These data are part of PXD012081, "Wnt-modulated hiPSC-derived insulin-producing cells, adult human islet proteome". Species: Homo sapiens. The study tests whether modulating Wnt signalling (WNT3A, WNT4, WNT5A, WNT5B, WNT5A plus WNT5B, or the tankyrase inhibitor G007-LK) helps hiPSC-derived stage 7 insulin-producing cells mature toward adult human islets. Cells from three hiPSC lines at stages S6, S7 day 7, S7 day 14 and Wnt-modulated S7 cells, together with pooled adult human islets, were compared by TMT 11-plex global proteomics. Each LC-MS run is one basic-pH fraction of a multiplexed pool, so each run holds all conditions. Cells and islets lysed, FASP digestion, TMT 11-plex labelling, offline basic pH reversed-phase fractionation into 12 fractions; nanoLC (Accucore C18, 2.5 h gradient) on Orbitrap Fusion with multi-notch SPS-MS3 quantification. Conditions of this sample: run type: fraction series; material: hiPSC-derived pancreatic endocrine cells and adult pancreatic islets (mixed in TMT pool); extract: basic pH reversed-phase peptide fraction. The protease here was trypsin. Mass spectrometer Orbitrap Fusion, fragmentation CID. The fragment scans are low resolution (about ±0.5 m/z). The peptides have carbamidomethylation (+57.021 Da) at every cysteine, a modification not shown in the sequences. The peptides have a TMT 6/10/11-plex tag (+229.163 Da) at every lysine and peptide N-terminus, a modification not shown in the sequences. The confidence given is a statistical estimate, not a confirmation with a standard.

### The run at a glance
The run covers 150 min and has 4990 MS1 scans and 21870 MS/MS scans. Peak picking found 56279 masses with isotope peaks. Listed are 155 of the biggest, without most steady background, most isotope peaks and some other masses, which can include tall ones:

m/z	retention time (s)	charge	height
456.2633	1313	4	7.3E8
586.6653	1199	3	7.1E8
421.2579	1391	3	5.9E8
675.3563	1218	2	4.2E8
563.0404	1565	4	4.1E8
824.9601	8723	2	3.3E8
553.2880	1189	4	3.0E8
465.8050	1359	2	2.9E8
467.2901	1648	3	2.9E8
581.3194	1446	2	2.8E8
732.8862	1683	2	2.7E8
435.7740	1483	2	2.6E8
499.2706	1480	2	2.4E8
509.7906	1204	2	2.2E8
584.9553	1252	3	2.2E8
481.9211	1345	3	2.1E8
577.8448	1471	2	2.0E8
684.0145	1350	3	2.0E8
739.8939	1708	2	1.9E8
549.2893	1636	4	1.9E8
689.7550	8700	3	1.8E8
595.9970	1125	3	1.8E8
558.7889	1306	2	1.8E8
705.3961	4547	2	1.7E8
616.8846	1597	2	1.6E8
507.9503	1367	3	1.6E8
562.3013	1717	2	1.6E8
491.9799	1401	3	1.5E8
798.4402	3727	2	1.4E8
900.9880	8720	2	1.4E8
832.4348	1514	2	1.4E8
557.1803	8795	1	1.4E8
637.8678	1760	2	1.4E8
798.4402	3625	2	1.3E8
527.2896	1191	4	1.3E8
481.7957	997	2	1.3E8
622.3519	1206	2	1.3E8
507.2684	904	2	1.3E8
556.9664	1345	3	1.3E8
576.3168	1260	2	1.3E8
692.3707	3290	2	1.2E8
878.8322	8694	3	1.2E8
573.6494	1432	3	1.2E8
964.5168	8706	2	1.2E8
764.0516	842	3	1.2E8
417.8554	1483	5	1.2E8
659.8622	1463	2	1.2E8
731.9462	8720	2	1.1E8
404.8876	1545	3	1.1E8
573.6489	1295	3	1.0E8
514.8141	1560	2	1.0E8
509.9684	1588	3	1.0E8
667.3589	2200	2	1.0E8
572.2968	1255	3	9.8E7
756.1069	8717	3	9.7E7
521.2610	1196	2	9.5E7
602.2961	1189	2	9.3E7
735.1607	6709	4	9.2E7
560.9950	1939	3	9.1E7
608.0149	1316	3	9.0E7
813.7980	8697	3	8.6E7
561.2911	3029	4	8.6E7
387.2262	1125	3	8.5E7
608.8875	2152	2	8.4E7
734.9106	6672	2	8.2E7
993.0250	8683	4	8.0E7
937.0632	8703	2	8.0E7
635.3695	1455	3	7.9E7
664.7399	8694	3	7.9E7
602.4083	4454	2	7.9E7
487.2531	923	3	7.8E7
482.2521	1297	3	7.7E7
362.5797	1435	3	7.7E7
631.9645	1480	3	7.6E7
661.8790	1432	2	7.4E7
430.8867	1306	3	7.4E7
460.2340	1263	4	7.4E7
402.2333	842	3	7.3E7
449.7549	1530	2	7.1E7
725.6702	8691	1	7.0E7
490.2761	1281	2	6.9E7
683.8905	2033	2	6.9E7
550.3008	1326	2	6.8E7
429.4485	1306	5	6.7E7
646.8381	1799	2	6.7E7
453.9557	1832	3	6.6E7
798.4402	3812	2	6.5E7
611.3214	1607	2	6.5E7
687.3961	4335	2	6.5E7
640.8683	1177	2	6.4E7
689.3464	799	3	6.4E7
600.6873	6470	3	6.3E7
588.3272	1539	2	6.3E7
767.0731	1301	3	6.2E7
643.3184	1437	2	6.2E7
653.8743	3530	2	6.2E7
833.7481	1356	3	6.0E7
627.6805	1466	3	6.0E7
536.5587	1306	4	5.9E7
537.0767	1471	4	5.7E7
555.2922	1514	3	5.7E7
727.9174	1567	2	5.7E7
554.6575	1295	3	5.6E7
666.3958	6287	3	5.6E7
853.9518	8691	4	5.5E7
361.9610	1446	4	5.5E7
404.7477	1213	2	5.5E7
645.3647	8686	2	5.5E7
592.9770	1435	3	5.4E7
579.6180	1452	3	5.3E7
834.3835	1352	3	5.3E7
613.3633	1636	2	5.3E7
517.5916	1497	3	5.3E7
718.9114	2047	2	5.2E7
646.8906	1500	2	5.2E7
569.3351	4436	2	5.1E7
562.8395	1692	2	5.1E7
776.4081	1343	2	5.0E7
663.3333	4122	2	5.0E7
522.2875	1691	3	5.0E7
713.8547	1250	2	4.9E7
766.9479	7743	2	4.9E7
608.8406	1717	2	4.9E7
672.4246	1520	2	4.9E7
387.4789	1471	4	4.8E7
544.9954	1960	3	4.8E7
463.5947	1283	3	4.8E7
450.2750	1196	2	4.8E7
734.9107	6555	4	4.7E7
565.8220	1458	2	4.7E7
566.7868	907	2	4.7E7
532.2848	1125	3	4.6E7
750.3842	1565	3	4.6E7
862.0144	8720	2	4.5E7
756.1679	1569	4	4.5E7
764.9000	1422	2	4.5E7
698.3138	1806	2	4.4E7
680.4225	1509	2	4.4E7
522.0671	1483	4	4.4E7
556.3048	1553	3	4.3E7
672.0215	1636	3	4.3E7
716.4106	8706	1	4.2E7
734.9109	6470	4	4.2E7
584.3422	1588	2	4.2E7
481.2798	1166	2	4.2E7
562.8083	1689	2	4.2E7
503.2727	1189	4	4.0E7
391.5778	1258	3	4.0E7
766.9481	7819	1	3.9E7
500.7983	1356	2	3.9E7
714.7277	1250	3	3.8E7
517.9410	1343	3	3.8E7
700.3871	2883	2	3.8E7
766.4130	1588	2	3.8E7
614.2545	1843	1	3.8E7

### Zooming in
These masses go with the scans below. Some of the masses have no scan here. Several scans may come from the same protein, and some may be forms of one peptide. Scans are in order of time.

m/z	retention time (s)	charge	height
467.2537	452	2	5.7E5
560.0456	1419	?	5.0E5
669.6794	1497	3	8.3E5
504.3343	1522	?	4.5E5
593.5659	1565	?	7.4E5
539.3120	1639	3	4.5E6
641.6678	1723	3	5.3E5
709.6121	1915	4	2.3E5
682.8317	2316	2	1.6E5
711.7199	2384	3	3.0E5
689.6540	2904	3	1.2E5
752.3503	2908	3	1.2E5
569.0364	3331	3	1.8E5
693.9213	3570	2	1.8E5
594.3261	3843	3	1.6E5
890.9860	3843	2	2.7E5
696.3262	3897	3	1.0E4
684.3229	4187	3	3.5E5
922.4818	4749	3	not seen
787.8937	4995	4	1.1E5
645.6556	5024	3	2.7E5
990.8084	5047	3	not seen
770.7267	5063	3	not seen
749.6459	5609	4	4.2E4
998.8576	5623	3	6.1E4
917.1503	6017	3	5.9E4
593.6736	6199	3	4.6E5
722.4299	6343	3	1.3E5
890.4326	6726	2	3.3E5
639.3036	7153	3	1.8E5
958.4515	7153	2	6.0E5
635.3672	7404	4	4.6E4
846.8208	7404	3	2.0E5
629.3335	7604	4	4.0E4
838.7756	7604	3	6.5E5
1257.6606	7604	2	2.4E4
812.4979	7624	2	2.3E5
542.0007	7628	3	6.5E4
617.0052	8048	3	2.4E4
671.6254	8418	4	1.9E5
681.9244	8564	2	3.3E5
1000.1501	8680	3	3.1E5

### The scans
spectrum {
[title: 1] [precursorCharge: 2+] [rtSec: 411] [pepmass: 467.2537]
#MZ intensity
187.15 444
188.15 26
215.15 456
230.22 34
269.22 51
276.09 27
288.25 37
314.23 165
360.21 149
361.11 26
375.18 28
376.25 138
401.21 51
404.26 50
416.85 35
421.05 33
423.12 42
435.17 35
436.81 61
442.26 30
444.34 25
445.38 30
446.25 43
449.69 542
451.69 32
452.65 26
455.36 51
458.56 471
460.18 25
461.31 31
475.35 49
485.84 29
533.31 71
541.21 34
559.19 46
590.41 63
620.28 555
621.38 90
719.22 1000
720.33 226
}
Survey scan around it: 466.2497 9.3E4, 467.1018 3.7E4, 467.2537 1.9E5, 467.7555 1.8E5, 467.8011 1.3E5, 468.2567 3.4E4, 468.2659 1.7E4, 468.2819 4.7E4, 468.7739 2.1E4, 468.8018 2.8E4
Peptide: unassigned

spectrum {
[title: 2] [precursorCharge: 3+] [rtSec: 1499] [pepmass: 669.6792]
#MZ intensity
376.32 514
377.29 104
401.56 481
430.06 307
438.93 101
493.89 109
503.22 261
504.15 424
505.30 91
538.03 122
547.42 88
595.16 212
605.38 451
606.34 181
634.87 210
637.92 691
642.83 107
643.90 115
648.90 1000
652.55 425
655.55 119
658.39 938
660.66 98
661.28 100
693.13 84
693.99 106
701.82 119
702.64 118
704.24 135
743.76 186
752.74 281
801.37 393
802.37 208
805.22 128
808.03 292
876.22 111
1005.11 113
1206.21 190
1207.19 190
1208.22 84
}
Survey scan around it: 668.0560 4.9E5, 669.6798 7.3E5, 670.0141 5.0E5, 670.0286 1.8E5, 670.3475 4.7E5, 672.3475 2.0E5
Peptide: CDQATAESNPVTQK (near certain, 99%)
Assigned peaks: 376.32 (y(1)); 377.29 (y(1) 13C); 503.22 (b(7)++); 504.15 (y(2)); 505.30 (y(2) 13C); 605.38 (y(3)); 606.34 (y(3) 13C); 652.55 (y(10)++ or b(10)++); 701.82 (b(11)++); 704.24 (y(4) or b(4)); 752.74 (b(12)++); 801.37 (y(5)); 802.37 (y(5) 13C); 805.22 (b(5)); 876.22 (b(6)); 1206.21 (b(9))

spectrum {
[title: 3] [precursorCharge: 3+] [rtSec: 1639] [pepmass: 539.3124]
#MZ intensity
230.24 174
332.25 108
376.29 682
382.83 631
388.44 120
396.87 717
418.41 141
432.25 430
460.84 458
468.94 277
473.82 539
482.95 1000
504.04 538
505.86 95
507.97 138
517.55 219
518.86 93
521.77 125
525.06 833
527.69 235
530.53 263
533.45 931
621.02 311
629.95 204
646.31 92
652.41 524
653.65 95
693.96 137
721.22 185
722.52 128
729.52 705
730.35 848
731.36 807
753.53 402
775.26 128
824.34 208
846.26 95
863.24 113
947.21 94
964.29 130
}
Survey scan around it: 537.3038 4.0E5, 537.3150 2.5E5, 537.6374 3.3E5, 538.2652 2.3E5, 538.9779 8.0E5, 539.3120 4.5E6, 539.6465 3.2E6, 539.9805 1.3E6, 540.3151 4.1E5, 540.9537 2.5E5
Peptide: RYNEATLYK (near certain, 99%)
Assigned peaks: 332.25 (b(3)++); 376.29 (y(1)); 396.87 (b(4)++); 432.25 (b(5)++); 473.82 (b(6)-H2O++); 482.95 (b(6)++); 530.53 (b(7)-H2O++); 533.45 (precursor-H2O+++); 621.02 (b(8)++); 646.31 (b(3)-NH3); 652.41 (y(3)); 753.53 (y(4)); 824.34 (y(5))

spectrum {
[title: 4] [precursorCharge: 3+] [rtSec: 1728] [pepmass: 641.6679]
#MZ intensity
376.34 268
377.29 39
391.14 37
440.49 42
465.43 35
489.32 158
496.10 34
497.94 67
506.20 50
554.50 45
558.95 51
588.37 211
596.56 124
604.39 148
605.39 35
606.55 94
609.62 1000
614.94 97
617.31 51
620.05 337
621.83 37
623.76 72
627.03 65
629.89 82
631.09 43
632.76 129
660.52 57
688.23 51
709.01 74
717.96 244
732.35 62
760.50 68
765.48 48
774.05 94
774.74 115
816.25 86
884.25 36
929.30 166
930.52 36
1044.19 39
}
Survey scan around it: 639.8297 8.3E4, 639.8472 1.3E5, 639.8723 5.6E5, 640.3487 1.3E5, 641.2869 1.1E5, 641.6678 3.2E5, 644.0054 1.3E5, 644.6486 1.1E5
Peptide: QNSEQIDM[+15.9949]QDIK (near certain, 99%)
Assigned peaks: 376.34 (y(1)); 377.29 (y(1) 13C); 465.43 (b(6)++); 489.32 (y(2)); 497.94 (y(6)++); 554.50 (y(7)++); 596.56 (b(8)++); 604.39 (y(3)); 605.39 (y(3) 13C); 609.62 (y(8)-H2O++ or y(8)-NH3++); 688.23 (b(4)); 717.96 (b(10)++); 732.35 (y(4)); 816.25 (b(5)); 929.30 (b(6))

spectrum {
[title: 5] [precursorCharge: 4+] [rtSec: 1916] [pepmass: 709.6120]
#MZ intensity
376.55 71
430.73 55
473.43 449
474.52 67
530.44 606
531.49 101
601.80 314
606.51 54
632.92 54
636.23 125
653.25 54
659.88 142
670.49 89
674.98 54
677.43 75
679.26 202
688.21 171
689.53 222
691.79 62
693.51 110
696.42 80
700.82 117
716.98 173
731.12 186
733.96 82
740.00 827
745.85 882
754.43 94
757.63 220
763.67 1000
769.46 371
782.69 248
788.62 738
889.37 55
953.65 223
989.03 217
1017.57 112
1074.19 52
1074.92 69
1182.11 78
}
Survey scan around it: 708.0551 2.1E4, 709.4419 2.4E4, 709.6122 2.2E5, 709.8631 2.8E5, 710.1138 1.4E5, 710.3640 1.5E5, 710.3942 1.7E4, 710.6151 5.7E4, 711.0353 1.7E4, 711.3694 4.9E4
Peptide: SHTSEGAHLDITPN[+0.9840]SGAAGNSAGPK (very likely, 90%)
Assigned peaks: 376.55 (y(1)); 473.43 (y(2)); 474.52 (y(2) 13C); 530.44 (y(3)); 531.49 (y(3) 13C); 601.80 (y(4)); 632.92 (b(10)++); 636.23 (b(17)+++); 659.88 (b(18)+++); 716.98 (b(20)+++); 731.12 (b(12)-H2O++); 740.00 (b(12)++); 745.85 (b(21)+++); 769.46 (b(22)+++); 788.62 (b(13)++ or b(23)+++); 889.37 (b(15)++); 953.65 (b(17)++); 989.03 (b(18)++); 1017.57 (b(19)++); 1074.92 (b(20)++); 1182.11 (b(23)++)

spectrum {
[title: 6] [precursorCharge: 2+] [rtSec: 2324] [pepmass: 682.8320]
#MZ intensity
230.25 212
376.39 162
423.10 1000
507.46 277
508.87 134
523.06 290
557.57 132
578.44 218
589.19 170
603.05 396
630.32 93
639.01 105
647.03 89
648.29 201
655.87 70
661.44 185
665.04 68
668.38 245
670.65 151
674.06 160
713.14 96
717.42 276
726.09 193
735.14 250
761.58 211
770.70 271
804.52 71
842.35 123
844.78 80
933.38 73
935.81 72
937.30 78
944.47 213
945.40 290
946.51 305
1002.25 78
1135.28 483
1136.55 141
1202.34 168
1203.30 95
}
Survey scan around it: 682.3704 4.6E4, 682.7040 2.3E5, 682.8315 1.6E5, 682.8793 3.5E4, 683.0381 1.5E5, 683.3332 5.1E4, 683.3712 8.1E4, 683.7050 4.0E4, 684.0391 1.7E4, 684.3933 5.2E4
Peptide: CTLISEDSPN (near certain, 99%)
Assigned peaks: 230.25 (y(2)); 630.32 (y(6)-H2O); 648.29 (y(6)); 674.06 (precursor-H2O++); 717.42 (b(4)); 761.58 (y(7)); 804.52 (b(5)); 933.38 (b(6)); 1135.28 (b(8))

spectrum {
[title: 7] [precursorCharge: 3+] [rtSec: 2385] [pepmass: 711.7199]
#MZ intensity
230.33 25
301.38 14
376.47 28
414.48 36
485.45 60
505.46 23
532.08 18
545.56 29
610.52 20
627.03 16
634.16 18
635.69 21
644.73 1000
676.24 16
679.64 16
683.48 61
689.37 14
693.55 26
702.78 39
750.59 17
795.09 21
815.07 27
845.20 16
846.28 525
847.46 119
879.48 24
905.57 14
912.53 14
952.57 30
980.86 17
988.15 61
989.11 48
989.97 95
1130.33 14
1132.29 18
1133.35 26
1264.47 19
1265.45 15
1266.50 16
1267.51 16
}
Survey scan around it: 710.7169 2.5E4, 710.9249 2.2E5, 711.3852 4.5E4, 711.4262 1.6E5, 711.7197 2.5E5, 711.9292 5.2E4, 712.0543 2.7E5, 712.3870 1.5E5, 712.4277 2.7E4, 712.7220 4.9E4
Peptide: GEEWDPQKAEEK (near certain, 99%)
Assigned peaks: 376.47 (y(1)); 505.46 (y(2)); 545.56 (b(3)); 635.69 (y(7)-H2O++); 644.73 (y(7)++); 795.09 (y(9)++); 815.07 (b(10)++); 846.28 (b(5)); 847.46 (b(5) 13C); 879.48 (b(11)++)

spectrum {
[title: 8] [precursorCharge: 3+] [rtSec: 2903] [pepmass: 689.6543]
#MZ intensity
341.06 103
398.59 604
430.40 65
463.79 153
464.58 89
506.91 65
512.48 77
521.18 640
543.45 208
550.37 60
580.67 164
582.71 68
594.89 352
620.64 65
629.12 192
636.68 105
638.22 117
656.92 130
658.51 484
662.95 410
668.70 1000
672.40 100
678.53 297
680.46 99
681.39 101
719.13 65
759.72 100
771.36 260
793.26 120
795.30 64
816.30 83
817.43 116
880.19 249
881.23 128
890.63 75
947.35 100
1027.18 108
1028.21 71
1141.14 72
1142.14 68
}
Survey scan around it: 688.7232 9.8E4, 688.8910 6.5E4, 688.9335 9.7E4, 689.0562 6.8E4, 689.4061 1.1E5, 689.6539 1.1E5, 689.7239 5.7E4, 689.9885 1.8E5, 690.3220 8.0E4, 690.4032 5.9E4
Peptide: EAIHDMNFSNEDM[+15.9949]IR (near certain, 99%)
Assigned peaks: 341.06 (b(4)++); 398.59 (b(5)++); 463.79 (b(6)++); 521.18 (b(7)++); 543.45 (b(3)); 550.37 (y(4)); 636.68 (y(10)++); 638.22 (b(9)++); 680.46 (b(4)); 759.72 (b(11)++); 793.26 (y(6)); 795.30 (b(5)); 880.19 (y(7)); 881.23 (y(7) 13C); 890.63 (b(13)++); 947.35 (b(14)++); 1027.18 (y(8)); 1028.21 (y(8) 13C); 1141.14 (y(9))

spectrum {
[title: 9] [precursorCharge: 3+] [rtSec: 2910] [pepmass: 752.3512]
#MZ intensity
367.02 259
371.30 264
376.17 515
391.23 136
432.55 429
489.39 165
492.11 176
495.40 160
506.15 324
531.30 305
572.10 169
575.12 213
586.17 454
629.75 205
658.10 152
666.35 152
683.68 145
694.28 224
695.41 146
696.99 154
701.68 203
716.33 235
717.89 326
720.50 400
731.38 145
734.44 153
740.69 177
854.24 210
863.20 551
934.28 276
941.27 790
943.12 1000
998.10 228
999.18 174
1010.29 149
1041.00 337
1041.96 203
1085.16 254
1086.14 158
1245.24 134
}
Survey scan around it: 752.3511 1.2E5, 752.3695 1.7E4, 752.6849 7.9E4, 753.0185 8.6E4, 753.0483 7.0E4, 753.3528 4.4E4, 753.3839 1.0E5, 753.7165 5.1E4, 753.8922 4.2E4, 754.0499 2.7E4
Peptide: HQPSALFCSGSCYCPVR (near certain, 99%)
Assigned peaks: 367.02 (b(1)); 371.30 (y(3)); 376.17 (b(5)++); 432.55 (b(6)++); 506.15 (b(7)++); 531.30 (y(4)); 575.12 (b(3)-NH3); 586.17 (b(8)++); 629.75 (b(9)++); 658.10 (b(10)++); 694.28 (y(5)); 696.99 (y(11)++); 701.68 (b(11)++); 854.24 (y(6)); 863.20 (b(13)++ or b(6)); 934.28 (b(14)-NH3++ or b(14)-H2O++); 941.27 (y(7)); 943.12 (b(14)++); 1010.29 (b(7)); 1041.00 (b(16)++); 1085.16 (y(9)); 1086.14 (y(9) 13C); 1245.24 (y(10))

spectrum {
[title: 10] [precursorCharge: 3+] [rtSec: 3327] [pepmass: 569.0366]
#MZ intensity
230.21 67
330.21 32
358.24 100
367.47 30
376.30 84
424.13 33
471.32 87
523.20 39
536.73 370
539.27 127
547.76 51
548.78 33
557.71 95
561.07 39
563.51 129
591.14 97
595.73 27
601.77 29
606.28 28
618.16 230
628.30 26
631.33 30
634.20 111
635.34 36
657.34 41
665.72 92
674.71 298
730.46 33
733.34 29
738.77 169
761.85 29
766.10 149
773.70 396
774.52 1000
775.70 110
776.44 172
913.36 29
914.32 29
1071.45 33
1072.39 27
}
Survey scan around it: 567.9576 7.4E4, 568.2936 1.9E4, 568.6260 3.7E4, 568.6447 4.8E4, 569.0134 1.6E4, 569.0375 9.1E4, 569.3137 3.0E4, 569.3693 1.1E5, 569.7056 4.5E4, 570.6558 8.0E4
Peptide: QIYPQLKK (near certain, 99%)
Assigned peaks: 330.21 (a(1)); 367.47 (y(2)++); 376.30 (y(1)); 471.32 (b(2)); 536.73 (y(5)++); 606.28 (a(3)); 618.16 (y(6)++); 634.20 (b(3)); 635.34 (b(3) 13C); 665.72 (b(7)++); 674.71 (y(7)++)

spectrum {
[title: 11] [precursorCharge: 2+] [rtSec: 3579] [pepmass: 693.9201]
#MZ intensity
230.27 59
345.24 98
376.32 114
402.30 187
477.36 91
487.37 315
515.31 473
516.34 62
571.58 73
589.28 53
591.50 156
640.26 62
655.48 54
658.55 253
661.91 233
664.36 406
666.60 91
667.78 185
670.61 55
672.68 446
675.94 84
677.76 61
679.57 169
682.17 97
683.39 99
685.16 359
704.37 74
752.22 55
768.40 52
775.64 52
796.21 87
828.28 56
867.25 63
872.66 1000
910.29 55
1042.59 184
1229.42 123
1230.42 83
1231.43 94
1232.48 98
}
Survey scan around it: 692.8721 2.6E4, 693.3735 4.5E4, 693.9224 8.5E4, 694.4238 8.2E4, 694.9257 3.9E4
Peptide: DGLPALNTK (near certain, 99%)
Assigned peaks: 345.24 (b(1)); 376.32 (y(1)); 402.30 (b(2)); 477.36 (y(2)); 487.37 (a(3)); 515.31 (b(3)); 516.34 (b(3) 13C); 591.50 (y(3)); 655.48 (a(5)); 683.39 (b(5)); 685.16 (precursor-H2O++); 704.37 (y(4)); 775.64 (y(5)); 872.66 (y(6)); 1042.59 (y(8))

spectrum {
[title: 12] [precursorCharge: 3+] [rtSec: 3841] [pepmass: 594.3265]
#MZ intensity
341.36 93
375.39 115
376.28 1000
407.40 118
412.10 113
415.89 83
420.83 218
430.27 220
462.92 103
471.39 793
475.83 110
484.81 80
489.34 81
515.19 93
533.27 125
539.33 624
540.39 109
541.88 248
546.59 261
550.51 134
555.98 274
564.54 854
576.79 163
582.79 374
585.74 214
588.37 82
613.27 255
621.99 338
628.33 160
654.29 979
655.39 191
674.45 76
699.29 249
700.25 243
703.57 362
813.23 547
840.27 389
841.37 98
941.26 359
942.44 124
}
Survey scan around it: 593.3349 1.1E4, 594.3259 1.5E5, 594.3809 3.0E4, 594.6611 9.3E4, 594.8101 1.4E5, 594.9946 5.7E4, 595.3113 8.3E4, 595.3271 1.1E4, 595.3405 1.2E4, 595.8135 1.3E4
Peptide: VTPTANQWDYK (near certain, 99%)
Assigned peaks: 341.36 (b(5)-H2O++); 376.28 (y(1)); 407.40 (b(6)++); 420.83 (y(4)++); 430.27 (b(2)); 471.39 (b(7)++); 484.81 (y(5)++); 539.33 (y(2)); 540.39 (y(2) 13C); 541.88 (y(6)++); 564.54 (b(8)++); 588.37 (precursor-H2O+++); 621.99 (b(9)++); 628.33 (b(4)); 654.29 (y(3)); 655.39 (y(3) 13C); 699.29 (b(5)); 703.57 (b(10)++); 813.23 (b(6)); 840.27 (y(4)); 841.37 (y(4) 13C); 941.26 (b(7)); 942.44 (b(7) 13C)

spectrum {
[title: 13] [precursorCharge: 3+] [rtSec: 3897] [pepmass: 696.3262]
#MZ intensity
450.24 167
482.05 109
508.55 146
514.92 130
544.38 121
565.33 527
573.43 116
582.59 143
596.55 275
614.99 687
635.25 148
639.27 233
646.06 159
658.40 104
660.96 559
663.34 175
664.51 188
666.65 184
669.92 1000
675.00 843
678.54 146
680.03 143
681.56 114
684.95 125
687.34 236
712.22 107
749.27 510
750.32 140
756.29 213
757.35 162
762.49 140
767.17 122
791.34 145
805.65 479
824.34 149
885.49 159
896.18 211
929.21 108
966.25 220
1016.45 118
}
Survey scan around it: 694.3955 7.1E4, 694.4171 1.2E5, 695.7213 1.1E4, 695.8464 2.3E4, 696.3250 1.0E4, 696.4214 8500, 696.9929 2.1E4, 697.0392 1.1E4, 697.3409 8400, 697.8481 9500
Peptide: YFVQGM[+15.9949]GYM[+15.9949]PSASMTR (very likely, 90%)
Assigned peaks: 565.33 (y(5)); 639.27 (b(3)); 660.96 (y(12)++ or b(9)-H2O++); 669.92 (b(9)++); 749.27 (y(7)); 824.34 (b(5))

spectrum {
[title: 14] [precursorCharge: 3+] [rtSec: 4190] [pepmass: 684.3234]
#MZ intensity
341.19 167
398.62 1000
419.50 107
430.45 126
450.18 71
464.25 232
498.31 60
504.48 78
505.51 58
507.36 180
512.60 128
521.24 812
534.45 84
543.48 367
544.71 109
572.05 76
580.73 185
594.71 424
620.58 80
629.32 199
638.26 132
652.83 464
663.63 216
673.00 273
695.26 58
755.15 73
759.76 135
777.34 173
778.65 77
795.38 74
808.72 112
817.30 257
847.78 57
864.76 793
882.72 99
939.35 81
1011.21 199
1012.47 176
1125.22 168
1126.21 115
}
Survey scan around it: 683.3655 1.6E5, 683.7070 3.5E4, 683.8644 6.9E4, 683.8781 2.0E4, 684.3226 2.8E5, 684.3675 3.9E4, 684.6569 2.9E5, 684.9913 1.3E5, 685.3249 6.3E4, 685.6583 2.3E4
Compared with scan 8, the neutral mass is about 15.99 Da lighter. Recurring here: scan 8's b(3), b(4)++, b(5), b(5)++, b(7)++, b(9)++ and b(11)++. Moved by the same mass, divided by the ion's charge: that scan's b(13)++ to 882.72, b(14)++ to 939.35, y(4) to 534.45, y(6) to 777.34.
Peptide: EAIHDMNFSNEDMIR (near certain, 99%)
Assigned peaks: 341.19 (b(4)++); 398.62 (b(5)++); 419.50 (y(3)); 430.45 (b(2)); 521.24 (b(7)++); 534.45 (y(4)); 543.48 (b(3)); 594.71 (b(8)++); 638.26 (b(9)++); 663.63 (y(5)); 695.26 (b(10)++); 755.15 (y(12)++); 759.76 (b(11)++); 777.34 (y(6)); 795.38 (b(5)); 817.30 (b(12)++); 864.76 (y(7)); 882.72 (b(13)++); 939.35 (b(14)++)

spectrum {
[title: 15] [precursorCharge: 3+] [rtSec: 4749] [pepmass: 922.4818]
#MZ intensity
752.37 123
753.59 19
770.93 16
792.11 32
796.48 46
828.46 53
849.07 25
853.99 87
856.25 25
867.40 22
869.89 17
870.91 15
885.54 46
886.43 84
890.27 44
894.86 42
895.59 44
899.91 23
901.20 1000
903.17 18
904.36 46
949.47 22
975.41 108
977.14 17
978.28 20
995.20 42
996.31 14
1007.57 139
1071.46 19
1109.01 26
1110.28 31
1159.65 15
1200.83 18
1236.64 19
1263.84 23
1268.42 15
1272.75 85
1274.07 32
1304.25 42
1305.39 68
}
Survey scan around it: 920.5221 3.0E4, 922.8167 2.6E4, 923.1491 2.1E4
Peptide: AM[+15.9949]TFTAVSEKDDQDGAFTK (near certain, 99%)
Assigned peaks: 752.37 (y(5)); 828.46 (b(11)++); 856.25 (y(11)++); 867.40 (y(6)); 886.43 (b(12)++); 899.91 (y(12)++); 995.20 (y(7)); 996.31 (y(7) 13C); 1007.57 (b(14)++); 1109.01 (y(16)++); 1110.28 (y(8))

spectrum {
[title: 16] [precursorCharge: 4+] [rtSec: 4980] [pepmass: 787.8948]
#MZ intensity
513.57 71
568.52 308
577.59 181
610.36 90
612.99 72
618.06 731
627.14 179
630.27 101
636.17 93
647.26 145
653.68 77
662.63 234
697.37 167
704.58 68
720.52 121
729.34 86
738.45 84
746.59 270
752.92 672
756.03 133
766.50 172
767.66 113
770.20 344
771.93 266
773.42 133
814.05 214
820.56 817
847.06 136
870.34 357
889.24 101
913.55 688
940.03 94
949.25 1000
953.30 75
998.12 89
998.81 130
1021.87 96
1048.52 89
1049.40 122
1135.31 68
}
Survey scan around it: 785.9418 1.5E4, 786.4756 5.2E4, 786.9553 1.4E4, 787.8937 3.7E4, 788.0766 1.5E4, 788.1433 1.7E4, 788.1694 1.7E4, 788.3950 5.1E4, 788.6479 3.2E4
Peptide: VALSECYTVASVAEM[+15.9949]PQNYRPHPQR (near certain, 99%)
Assigned peaks: 513.57 (b(3)); 720.52 (y(11)++); 729.34 (b(5)); 746.59 (b(12)-H2O++); 773.42 (y(6)-NH3); 820.56 (y(13)++); 870.34 (y(14)++); 913.55 (y(15)++); 949.25 (y(16)++); 953.30 (y(7)); 998.81 (y(17)++); 1049.40 (y(18)++ or y(8)-H2O)

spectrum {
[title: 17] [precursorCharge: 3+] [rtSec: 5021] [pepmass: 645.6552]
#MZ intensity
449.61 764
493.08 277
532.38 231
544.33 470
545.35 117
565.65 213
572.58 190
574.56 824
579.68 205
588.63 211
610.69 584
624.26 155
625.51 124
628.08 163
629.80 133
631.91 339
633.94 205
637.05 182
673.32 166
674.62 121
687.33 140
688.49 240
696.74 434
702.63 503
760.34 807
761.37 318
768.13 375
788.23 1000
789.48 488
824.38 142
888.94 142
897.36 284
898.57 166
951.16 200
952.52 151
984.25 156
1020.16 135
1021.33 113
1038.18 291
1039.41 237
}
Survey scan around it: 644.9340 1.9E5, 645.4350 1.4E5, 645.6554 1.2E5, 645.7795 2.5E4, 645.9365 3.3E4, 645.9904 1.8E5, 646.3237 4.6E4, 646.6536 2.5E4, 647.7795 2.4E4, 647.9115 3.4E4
Peptide: QADEDYSHDLMLLR (near certain, 99%)
Assigned peaks: 449.61 (y(7)++); 493.08 (y(8)++); 532.38 (y(4)); 544.33 (b(3)); 545.35 (b(3) 13C); 574.56 (y(9)++); 588.63 (b(8)++); 631.91 (y(10)++); 673.32 (b(4)); 696.74 (y(11)++); 702.63 (b(10)++); 760.34 (y(6)); 761.37 (y(6) 13C); 768.13 (b(11)++); 788.23 (b(5)); 789.48 (y(13)++); 824.38 (b(12)++); 897.36 (y(7)); 951.16 (b(6)); 984.25 (y(8)); 1038.18 (b(7))

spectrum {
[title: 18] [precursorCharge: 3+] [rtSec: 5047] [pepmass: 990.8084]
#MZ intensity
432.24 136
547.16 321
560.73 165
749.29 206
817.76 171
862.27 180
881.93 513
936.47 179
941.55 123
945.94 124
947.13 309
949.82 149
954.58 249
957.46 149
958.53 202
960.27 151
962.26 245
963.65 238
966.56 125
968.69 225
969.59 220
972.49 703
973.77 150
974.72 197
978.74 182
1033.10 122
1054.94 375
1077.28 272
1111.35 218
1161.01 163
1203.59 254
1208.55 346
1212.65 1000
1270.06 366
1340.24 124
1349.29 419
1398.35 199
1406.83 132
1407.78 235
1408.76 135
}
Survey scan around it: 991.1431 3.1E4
Peptide: SDDSSRNEVISAQQM[+15.9949]SQIVSCEVR (very likely, 90%)
Assigned peaks: 432.24 (b(2)); 547.16 (b(3)); 560.73 (b(8)++); 749.29 (y(6)); 862.27 (y(7)); 947.13 (b(15)++); 1054.94 (b(17)++); 1077.28 (y(9)); 1111.35 (b(18)++); 1161.01 (b(19)++); 1203.59 (y(21)-H2O++); 1212.65 (y(21)++); 1270.06 (y(22)++); 1340.24 (b(22)-H2O++); 1349.29 (b(22)++); 1398.35 (b(23)++)

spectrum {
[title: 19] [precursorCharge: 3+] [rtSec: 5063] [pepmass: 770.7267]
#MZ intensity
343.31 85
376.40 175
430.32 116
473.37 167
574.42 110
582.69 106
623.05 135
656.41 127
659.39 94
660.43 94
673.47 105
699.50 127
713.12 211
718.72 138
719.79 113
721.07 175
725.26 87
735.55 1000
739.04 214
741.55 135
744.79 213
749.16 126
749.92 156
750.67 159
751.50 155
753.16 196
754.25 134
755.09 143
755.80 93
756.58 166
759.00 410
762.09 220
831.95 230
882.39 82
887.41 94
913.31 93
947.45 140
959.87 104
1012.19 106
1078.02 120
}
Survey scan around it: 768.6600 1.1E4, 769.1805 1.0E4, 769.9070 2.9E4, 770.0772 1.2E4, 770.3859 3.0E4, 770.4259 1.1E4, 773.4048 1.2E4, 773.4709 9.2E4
Peptide: unidentified

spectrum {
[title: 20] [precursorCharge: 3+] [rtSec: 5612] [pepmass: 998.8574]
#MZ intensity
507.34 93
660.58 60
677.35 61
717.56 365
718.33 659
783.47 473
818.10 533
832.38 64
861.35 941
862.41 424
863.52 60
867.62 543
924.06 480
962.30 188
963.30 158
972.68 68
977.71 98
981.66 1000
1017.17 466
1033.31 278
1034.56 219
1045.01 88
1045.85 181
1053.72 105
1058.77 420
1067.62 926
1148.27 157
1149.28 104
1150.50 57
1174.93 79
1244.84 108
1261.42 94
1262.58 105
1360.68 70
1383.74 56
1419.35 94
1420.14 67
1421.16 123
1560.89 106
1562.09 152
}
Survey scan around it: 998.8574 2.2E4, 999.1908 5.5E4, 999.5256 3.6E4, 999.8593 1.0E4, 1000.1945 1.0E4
Peptide: SEGNEKSEDAEVLDATPSGIMK (very likely, 90%)
Assigned peaks: 507.34 (y(2)); 660.58 (b(8)++); 677.35 (y(4)); 717.56 (b(9)++); 818.10 (b(11)++); 861.35 (y(6)); 862.41 (y(6) 13C); 867.62 (b(12)++); 924.06 (b(13)++); 962.30 (y(7)); 981.66 (b(14)++); 1017.17 (b(15)++); 1033.31 (y(8)); 1067.62 (b(16)++); 1148.27 (y(9)); 1149.28 (y(9) 13C); 1244.84 (b(20)++); 1261.42 (y(10)); 1360.68 (y(11))

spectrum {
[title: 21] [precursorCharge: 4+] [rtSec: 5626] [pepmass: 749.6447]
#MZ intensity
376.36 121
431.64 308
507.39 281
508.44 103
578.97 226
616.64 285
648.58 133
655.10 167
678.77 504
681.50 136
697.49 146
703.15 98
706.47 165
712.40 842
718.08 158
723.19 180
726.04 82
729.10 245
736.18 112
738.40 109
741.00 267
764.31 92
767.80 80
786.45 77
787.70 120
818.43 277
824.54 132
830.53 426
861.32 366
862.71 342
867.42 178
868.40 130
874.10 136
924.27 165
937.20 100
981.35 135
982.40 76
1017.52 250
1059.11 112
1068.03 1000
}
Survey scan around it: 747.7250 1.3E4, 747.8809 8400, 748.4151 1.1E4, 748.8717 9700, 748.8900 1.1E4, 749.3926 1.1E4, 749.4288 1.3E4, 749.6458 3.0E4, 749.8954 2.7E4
Peptide: SEGNEKSEDAEVLDATPSGIMK as its M+1 isotope (toss-up, 55%); alternatively SEGN[+0.9840]EKSEDAEVLDATPSGIMK (long shot, 35%)
Assigned peaks, assuming the first: 376.36 (y(1)); 431.64 (y(6)++); 507.39 (y(2)); 508.44 (y(2) 13C); 718.08 (b(9)++); 764.31 (y(5)); 861.32 (y(6)); 867.42 (b(12)++); 924.27 (b(13)++); 981.35 (b(14)++)

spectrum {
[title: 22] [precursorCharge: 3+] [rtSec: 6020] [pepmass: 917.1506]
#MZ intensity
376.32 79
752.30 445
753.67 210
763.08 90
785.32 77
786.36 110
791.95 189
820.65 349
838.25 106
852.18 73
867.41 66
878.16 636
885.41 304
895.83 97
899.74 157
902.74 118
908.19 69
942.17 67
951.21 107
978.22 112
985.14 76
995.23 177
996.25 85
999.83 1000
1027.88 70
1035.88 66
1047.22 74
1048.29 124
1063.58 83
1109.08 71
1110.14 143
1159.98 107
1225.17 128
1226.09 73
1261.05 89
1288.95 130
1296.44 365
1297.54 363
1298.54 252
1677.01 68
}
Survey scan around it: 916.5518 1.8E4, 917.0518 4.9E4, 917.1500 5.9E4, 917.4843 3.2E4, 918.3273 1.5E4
Compared with scan 15, the neutral mass is about 15.99 Da lighter. The peaks in common include that scan's y(5), y(6), y(7), y(8), y(12)++ and y(16)++. Moved by the same mass, divided by the ion's charge: scan 15's b(11)++ to 820.65, b(12)++ to 878.16, b(14)++ to 999.83.
Peptide: AMTFTAVSEKDDQDGAFTK (near certain, 99%)
Assigned peaks: 752.30 (y(5)); 753.67 (b(10)-H2O++); 763.08 (b(5)-H2O or b(10)++); 791.95 (y(10)++); 820.65 (b(11)++); 852.18 (b(6)); 867.41 (y(6)); 878.16 (b(12)++); 899.74 (y(12)++); 942.17 (b(13)++); 951.21 (b(7)); 978.22 (y(7)-NH3); 985.14 (y(14)++); 995.23 (y(7)); 996.25 (y(7) 13C); 999.83 (b(14)++); 1027.88 (b(15)++); 1035.88 (y(15)++); 1063.58 (b(16)++); 1109.08 (y(16)++); 1110.14 (y(8)); 1159.98 (y(17)++); 1225.17 (y(18)++ or y(9))

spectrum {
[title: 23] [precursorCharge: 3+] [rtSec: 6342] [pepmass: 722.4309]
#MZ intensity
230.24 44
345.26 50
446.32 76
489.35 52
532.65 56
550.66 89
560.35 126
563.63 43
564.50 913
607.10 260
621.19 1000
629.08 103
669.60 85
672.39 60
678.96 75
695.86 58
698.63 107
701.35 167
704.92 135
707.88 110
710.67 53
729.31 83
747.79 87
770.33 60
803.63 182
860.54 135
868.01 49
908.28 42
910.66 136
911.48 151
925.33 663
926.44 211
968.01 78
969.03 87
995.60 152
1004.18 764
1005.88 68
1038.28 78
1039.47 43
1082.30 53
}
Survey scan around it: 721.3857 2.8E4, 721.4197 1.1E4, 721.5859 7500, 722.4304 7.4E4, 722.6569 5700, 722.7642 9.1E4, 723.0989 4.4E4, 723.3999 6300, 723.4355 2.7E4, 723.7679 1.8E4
Peptide: DSGAPIKIPVGPETLGR (near certain, 99%)
Assigned peaks: 446.32 (y(4)); 489.35 (b(3)); 560.35 (b(4)); 564.50 (b(7)++); 621.19 (b(8)++); 669.60 (b(9)++); 672.39 (y(6)); 698.63 (y(11)++); 729.31 (y(7)); 747.79 (b(11)++); 770.33 (b(6)); 803.63 (y(13)++); 860.54 (b(13)++); 911.48 (y(16)++ or b(14)++); 925.33 (y(9)); 926.44 (y(9) 13C)

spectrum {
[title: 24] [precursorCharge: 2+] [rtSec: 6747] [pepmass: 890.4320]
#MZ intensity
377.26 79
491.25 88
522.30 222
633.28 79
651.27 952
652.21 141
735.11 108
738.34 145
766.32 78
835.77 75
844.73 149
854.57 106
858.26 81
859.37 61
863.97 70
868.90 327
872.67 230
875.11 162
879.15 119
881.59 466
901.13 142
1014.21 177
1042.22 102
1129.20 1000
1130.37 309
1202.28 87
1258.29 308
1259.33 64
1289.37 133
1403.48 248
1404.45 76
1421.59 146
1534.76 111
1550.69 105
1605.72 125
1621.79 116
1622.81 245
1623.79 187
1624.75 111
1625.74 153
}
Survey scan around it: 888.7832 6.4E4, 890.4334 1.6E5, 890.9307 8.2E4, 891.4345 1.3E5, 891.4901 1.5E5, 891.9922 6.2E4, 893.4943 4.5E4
Peptide: FNSCYLDEYIAR (near certain, 99%)
Assigned peaks: 377.26 (b(1)); 491.25 (b(2)); 522.30 (y(4)); 633.28 (y(5)-H2O); 651.27 (y(5)); 652.21 (y(5) 13C); 738.34 (b(4)); 766.32 (y(6)); 879.15 (y(7)); 881.59 (precursor-H2O++); 901.13 (b(5)); 1014.21 (b(6)); 1042.22 (y(8)); 1129.20 (b(7)); 1130.37 (b(7) 13C); 1202.28 (y(9)); 1258.29 (b(8)); 1259.33 (b(8) 13C); 1289.37 (y(10)); 1403.48 (y(11)); 1421.59 (b(9)); 1534.76 (b(10)); 1605.72 (b(11))

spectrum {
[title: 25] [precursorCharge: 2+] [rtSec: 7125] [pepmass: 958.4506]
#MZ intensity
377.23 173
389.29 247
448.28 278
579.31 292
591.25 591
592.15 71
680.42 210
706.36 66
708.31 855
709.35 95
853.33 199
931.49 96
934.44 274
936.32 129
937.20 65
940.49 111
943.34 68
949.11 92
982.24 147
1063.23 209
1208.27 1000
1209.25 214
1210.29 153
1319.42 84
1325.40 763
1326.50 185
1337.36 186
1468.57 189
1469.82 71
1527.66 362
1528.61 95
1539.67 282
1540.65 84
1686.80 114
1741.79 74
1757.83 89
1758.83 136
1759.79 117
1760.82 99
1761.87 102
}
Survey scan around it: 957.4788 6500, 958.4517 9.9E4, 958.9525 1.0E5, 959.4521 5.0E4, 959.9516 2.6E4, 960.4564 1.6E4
Peptide: FAMEPEEFDSDTLR (near certain, 99%)
Assigned peaks: 377.23 (b(1)); 389.29 (y(3)); 448.28 (b(2)); 579.31 (b(3)); 591.25 (y(5)); 592.15 (y(5) 13C); 680.42 (a(4)); 706.36 (y(6)); 708.31 (b(4)); 709.35 (b(4) 13C); 853.33 (y(7)); 934.44 (b(6)); 982.24 (y(8)); 1063.23 (b(7)); 1208.27 (y(10)); 1209.25 (y(10) 13C); 1319.42 (y(11)-H2O); 1325.40 (b(9)); 1326.50 (b(9) 13C); 1337.36 (y(11)); 1468.57 (y(12)); 1527.66 (b(11)); 1528.61 (b(11) 13C); 1539.67 (y(13)); 1540.65 (y(13) 13C); 1741.79 (b(13))

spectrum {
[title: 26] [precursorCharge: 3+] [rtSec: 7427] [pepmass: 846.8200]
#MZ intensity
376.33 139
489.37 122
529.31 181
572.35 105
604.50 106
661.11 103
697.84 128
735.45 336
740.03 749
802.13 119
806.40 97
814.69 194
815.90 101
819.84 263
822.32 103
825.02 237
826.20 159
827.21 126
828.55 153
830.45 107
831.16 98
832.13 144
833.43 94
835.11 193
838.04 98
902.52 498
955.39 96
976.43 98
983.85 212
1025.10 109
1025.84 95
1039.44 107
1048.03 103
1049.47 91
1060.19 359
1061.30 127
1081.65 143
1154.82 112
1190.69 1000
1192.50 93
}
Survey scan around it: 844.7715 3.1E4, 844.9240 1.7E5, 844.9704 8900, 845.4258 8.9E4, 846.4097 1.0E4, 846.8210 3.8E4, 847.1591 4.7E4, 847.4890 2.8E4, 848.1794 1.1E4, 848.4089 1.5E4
Peptide: DVQGSTQDSAIKDFVLK (near certain, 99%)
Assigned peaks: 376.33 (y(1)); 489.37 (y(2)); 572.35 (b(3)); 604.50 (y(6)++); 661.11 (y(7)++); 735.45 (y(4)); 740.03 (y(9)++); 833.43 (y(5)-NH3); 902.52 (b(13)++); 976.43 (b(14)++); 1025.84 (b(15)++); 1048.03 (y(15)++); 1190.69 (y(6)-NH3)

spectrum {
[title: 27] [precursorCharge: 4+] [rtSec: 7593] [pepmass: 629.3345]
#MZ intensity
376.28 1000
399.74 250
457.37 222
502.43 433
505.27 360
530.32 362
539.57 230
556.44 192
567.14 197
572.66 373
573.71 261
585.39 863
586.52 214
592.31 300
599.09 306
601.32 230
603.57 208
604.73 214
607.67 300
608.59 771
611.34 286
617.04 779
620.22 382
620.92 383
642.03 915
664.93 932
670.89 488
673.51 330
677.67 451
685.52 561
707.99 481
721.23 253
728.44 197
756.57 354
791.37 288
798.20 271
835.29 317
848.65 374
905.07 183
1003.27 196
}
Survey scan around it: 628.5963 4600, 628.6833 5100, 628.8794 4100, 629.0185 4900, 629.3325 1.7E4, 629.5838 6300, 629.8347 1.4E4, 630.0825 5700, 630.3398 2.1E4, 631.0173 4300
Peptide: NDPELDQQLANLDLNSEK (very likely, 90%)
Assigned peaks: 376.28 (y(1)); 399.74 (b(5)++); 457.37 (b(6)++); 505.27 (y(2)); 556.44 (b(3)); 592.31 (y(3)); 617.04 (y(9)++); 642.03 (b(9)++); 673.51 (y(10)++); 677.67 (b(10)++); 728.44 (y(11)-H2O++); 791.37 (b(12)++); 848.65 (b(13)++); 905.07 (b(14)++)

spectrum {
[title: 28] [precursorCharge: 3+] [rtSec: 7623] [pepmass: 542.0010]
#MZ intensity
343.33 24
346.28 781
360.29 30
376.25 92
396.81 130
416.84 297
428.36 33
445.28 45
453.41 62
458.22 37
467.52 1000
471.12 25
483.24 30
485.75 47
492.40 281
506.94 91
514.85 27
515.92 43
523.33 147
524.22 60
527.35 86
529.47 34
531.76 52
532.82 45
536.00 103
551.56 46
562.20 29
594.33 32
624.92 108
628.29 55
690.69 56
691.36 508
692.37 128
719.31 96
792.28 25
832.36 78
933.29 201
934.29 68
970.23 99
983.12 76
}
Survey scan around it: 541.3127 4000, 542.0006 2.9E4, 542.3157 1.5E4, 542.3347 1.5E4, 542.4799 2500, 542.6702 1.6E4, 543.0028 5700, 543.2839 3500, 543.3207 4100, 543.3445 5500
Peptide: YVVQITPAFK (near certain, 99%)
Assigned peaks: 346.28 (y(4)++); 376.25 (y(1)); 396.81 (y(5)++); 416.84 (b(5)++); 453.41 (y(6)++); 458.22 (b(6)-H2O++); 467.52 (b(6)++); 492.40 (b(2)); 506.94 (b(7)-H2O++); 515.92 (b(7)++); 523.33 (y(2)); 524.22 (y(2) 13C); 536.00 (precursor-H2O+++); 594.33 (y(3)); 624.92 (b(9)++); 691.36 (y(4)); 692.37 (y(4) 13C); 719.31 (b(4)); 792.28 (y(5)); 832.36 (b(5)); 933.29 (b(6)); 934.29 (b(6) 13C)

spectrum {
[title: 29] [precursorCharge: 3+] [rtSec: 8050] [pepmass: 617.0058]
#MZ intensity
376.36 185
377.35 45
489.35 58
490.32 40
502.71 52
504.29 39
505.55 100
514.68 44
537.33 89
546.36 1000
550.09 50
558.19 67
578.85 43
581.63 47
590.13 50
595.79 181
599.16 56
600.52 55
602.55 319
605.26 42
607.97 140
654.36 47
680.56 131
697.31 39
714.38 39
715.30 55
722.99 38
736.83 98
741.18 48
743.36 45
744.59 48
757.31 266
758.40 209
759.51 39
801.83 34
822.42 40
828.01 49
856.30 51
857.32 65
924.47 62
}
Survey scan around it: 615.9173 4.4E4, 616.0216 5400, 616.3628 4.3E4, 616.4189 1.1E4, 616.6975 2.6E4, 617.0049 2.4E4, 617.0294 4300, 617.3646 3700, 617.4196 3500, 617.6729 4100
Peptide: FQFIGIENIHVM[+15.9949]R (very likely, 90%)
Assigned peaks: 505.55 (y(8)-H2O++ or b(2)); 558.19 (y(4)); 654.36 (y(5)-NH3); 736.83 (y(12)++); 822.42 (b(5))

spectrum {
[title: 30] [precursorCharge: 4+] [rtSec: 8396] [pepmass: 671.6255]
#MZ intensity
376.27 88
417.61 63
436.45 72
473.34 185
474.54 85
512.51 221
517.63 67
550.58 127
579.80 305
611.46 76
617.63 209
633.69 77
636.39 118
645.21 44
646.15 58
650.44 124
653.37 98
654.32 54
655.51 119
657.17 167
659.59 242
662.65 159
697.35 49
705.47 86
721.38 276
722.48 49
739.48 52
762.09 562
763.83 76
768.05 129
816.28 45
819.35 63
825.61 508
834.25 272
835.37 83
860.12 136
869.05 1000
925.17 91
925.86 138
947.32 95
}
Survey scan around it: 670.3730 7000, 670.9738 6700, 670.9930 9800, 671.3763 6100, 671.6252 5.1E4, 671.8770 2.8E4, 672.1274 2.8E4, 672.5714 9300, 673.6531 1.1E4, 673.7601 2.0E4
Peptide: FSQELLSN[+0.9840]GELNHLPLKER (likely, 80%)
Assigned peaks: 512.51 (y(11)+++); 550.58 (y(12)+++); 579.80 (y(13)+++); 721.38 (b(4)); 722.48 (b(4) 13C); 739.48 (y(10)++); 768.05 (y(11)++); 825.61 (y(12)++); 834.25 (b(5)); 835.37 (b(5) 13C); 869.05 (y(13)++); 925.86 (y(14)++); 947.32 (b(6))

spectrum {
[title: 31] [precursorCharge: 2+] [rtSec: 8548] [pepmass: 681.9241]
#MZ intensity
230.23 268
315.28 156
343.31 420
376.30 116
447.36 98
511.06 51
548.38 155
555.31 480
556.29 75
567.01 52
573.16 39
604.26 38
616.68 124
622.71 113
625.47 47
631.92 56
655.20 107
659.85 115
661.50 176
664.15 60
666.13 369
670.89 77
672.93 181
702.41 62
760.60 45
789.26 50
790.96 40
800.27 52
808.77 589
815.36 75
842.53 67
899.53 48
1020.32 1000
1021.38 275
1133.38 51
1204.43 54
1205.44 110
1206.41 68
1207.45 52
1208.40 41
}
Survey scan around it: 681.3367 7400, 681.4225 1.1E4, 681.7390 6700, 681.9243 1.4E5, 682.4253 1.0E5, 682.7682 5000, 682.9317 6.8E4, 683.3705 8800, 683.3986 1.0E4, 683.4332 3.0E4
Peptide: LPDFLTAK (near certain, 99%)
Assigned peaks: 315.28 (a(1)); 343.31 (b(1)); 376.30 (y(1)); 447.36 (y(2)); 511.06 (y(7)++); 548.38 (y(3)); 555.31 (b(3)); 556.29 (b(3) 13C); 661.50 (y(4)); 672.93 (precursor-H2O++); 702.41 (b(4)); 808.77 (y(5)); 815.36 (b(5)); 899.53 (b(6)-NH3)

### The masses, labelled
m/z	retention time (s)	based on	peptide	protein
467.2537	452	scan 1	unknown	-
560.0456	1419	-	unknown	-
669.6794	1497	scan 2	CDQATAESNPVTQK	ZZEF1
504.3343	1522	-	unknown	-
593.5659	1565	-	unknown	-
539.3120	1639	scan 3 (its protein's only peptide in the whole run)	RYNEATLYK	ANKZF1 (rests on one peptide)
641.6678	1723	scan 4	QNSEQIDM[+15.9949]QDIK	ARID2
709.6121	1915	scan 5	SHTSEGAHLDITPN[+0.9840]SGAAGNSAGPK	NDRG1
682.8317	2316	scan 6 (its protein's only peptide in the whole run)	CTLISEDSPN	LIPT2 (rests on one peptide)
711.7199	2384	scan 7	GEEWDPQKAEEK	SPAG7
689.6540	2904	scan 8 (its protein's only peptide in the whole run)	EAIHDMNFSNEDM[+15.9949]IR	TCEAL2 (or a close relative) (rests on one peptide)
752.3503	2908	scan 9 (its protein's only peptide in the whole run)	HQPSALFCSGSCYCPVR	PXYLP1 (rests on one peptide)
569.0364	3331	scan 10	QIYPQLKK	HIBCH
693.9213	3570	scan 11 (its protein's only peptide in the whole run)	DGLPALNTK	DGKD (rests on one peptide)
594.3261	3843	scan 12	VTPTANQWDYK	ITPR3
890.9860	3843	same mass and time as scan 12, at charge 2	VTPTANQWDYK	ITPR3
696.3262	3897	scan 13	YFVQGM[+15.9949]GYM[+15.9949]PSASMTR	NDRG1
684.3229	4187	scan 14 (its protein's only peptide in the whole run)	EAIHDMNFSNEDMIR	TCEAL2 (or a close relative) (rests on one peptide)
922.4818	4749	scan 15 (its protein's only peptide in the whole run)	AM[+15.9949]TFTAVSEKDDQDGAFTK	BLMH (rests on one peptide)
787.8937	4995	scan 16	VALSECYTVASVAEM[+15.9949]PQNYRPHPQR	TRIM25
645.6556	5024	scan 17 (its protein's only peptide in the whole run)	QADEDYSHDLMLLR	KLK1 (rests on one peptide)
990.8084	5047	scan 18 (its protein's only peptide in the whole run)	SDDSSRNEVISAQQM[+15.9949]SQIVSCEVR	CRISPLD1 (rests on one peptide)
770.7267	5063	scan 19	unknown	-
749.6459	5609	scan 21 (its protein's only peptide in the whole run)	SEGNEKSEDAEVLDATPSGIMK as its M+1 isotope (uncertain)	WDR44 (rests on one peptide)
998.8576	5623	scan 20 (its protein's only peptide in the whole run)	SEGNEKSEDAEVLDATPSGIMK	WDR44 (rests on one peptide)
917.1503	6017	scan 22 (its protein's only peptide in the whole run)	AMTFTAVSEKDDQDGAFTK	BLMH (rests on one peptide)
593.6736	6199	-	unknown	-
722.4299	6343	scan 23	DSGAPIKIPVGPETLGR	ATP5F1B
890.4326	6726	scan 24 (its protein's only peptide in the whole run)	FNSCYLDEYIAR	TSC2 (rests on one peptide)
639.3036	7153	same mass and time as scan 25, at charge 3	FAMEPEEFDSDTLR	PDIA4
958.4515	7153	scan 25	FAMEPEEFDSDTLR	PDIA4
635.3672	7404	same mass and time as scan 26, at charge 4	DVQGSTQDSAIKDFVLK	PDIA4
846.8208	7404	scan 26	DVQGSTQDSAIKDFVLK	PDIA4
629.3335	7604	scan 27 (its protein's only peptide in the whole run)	NDPELDQQLANLDLNSEK	DDX3Y (rests on one peptide)
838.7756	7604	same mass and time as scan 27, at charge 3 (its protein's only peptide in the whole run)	NDPELDQQLANLDLNSEK	DDX3Y (rests on one peptide)
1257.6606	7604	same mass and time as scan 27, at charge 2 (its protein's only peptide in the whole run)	NDPELDQQLANLDLNSEK	DDX3Y (rests on one peptide)
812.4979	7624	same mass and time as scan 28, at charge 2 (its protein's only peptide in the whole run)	YVVQITPAFK	MAB21L1 (or a close relative) (rests on one peptide)
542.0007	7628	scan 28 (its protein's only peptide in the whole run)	YVVQITPAFK	MAB21L1 (or a close relative) (rests on one peptide)
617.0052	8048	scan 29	FQFIGIENIHVM[+15.9949]R	MTMR7
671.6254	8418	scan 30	FSQELLSN[+0.9840]GELNHLPLKER (uncertain)	UBTF, if the peptide is right
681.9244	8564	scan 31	LPDFLTAK	API5
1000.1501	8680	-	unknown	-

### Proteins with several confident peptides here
- Scans 5 and 13: 2 peptides of Protein NDRG1 (NDRG1, Q92597). These scans cover residues 307-322 and 364-388 of its 394 residues.
- Scans 25 and 26: 2 peptides of Protein disulfide-isomerase A4 (PDIA4, P13667). These scans cover residues 375-391 and 486-499 of its 645 residues.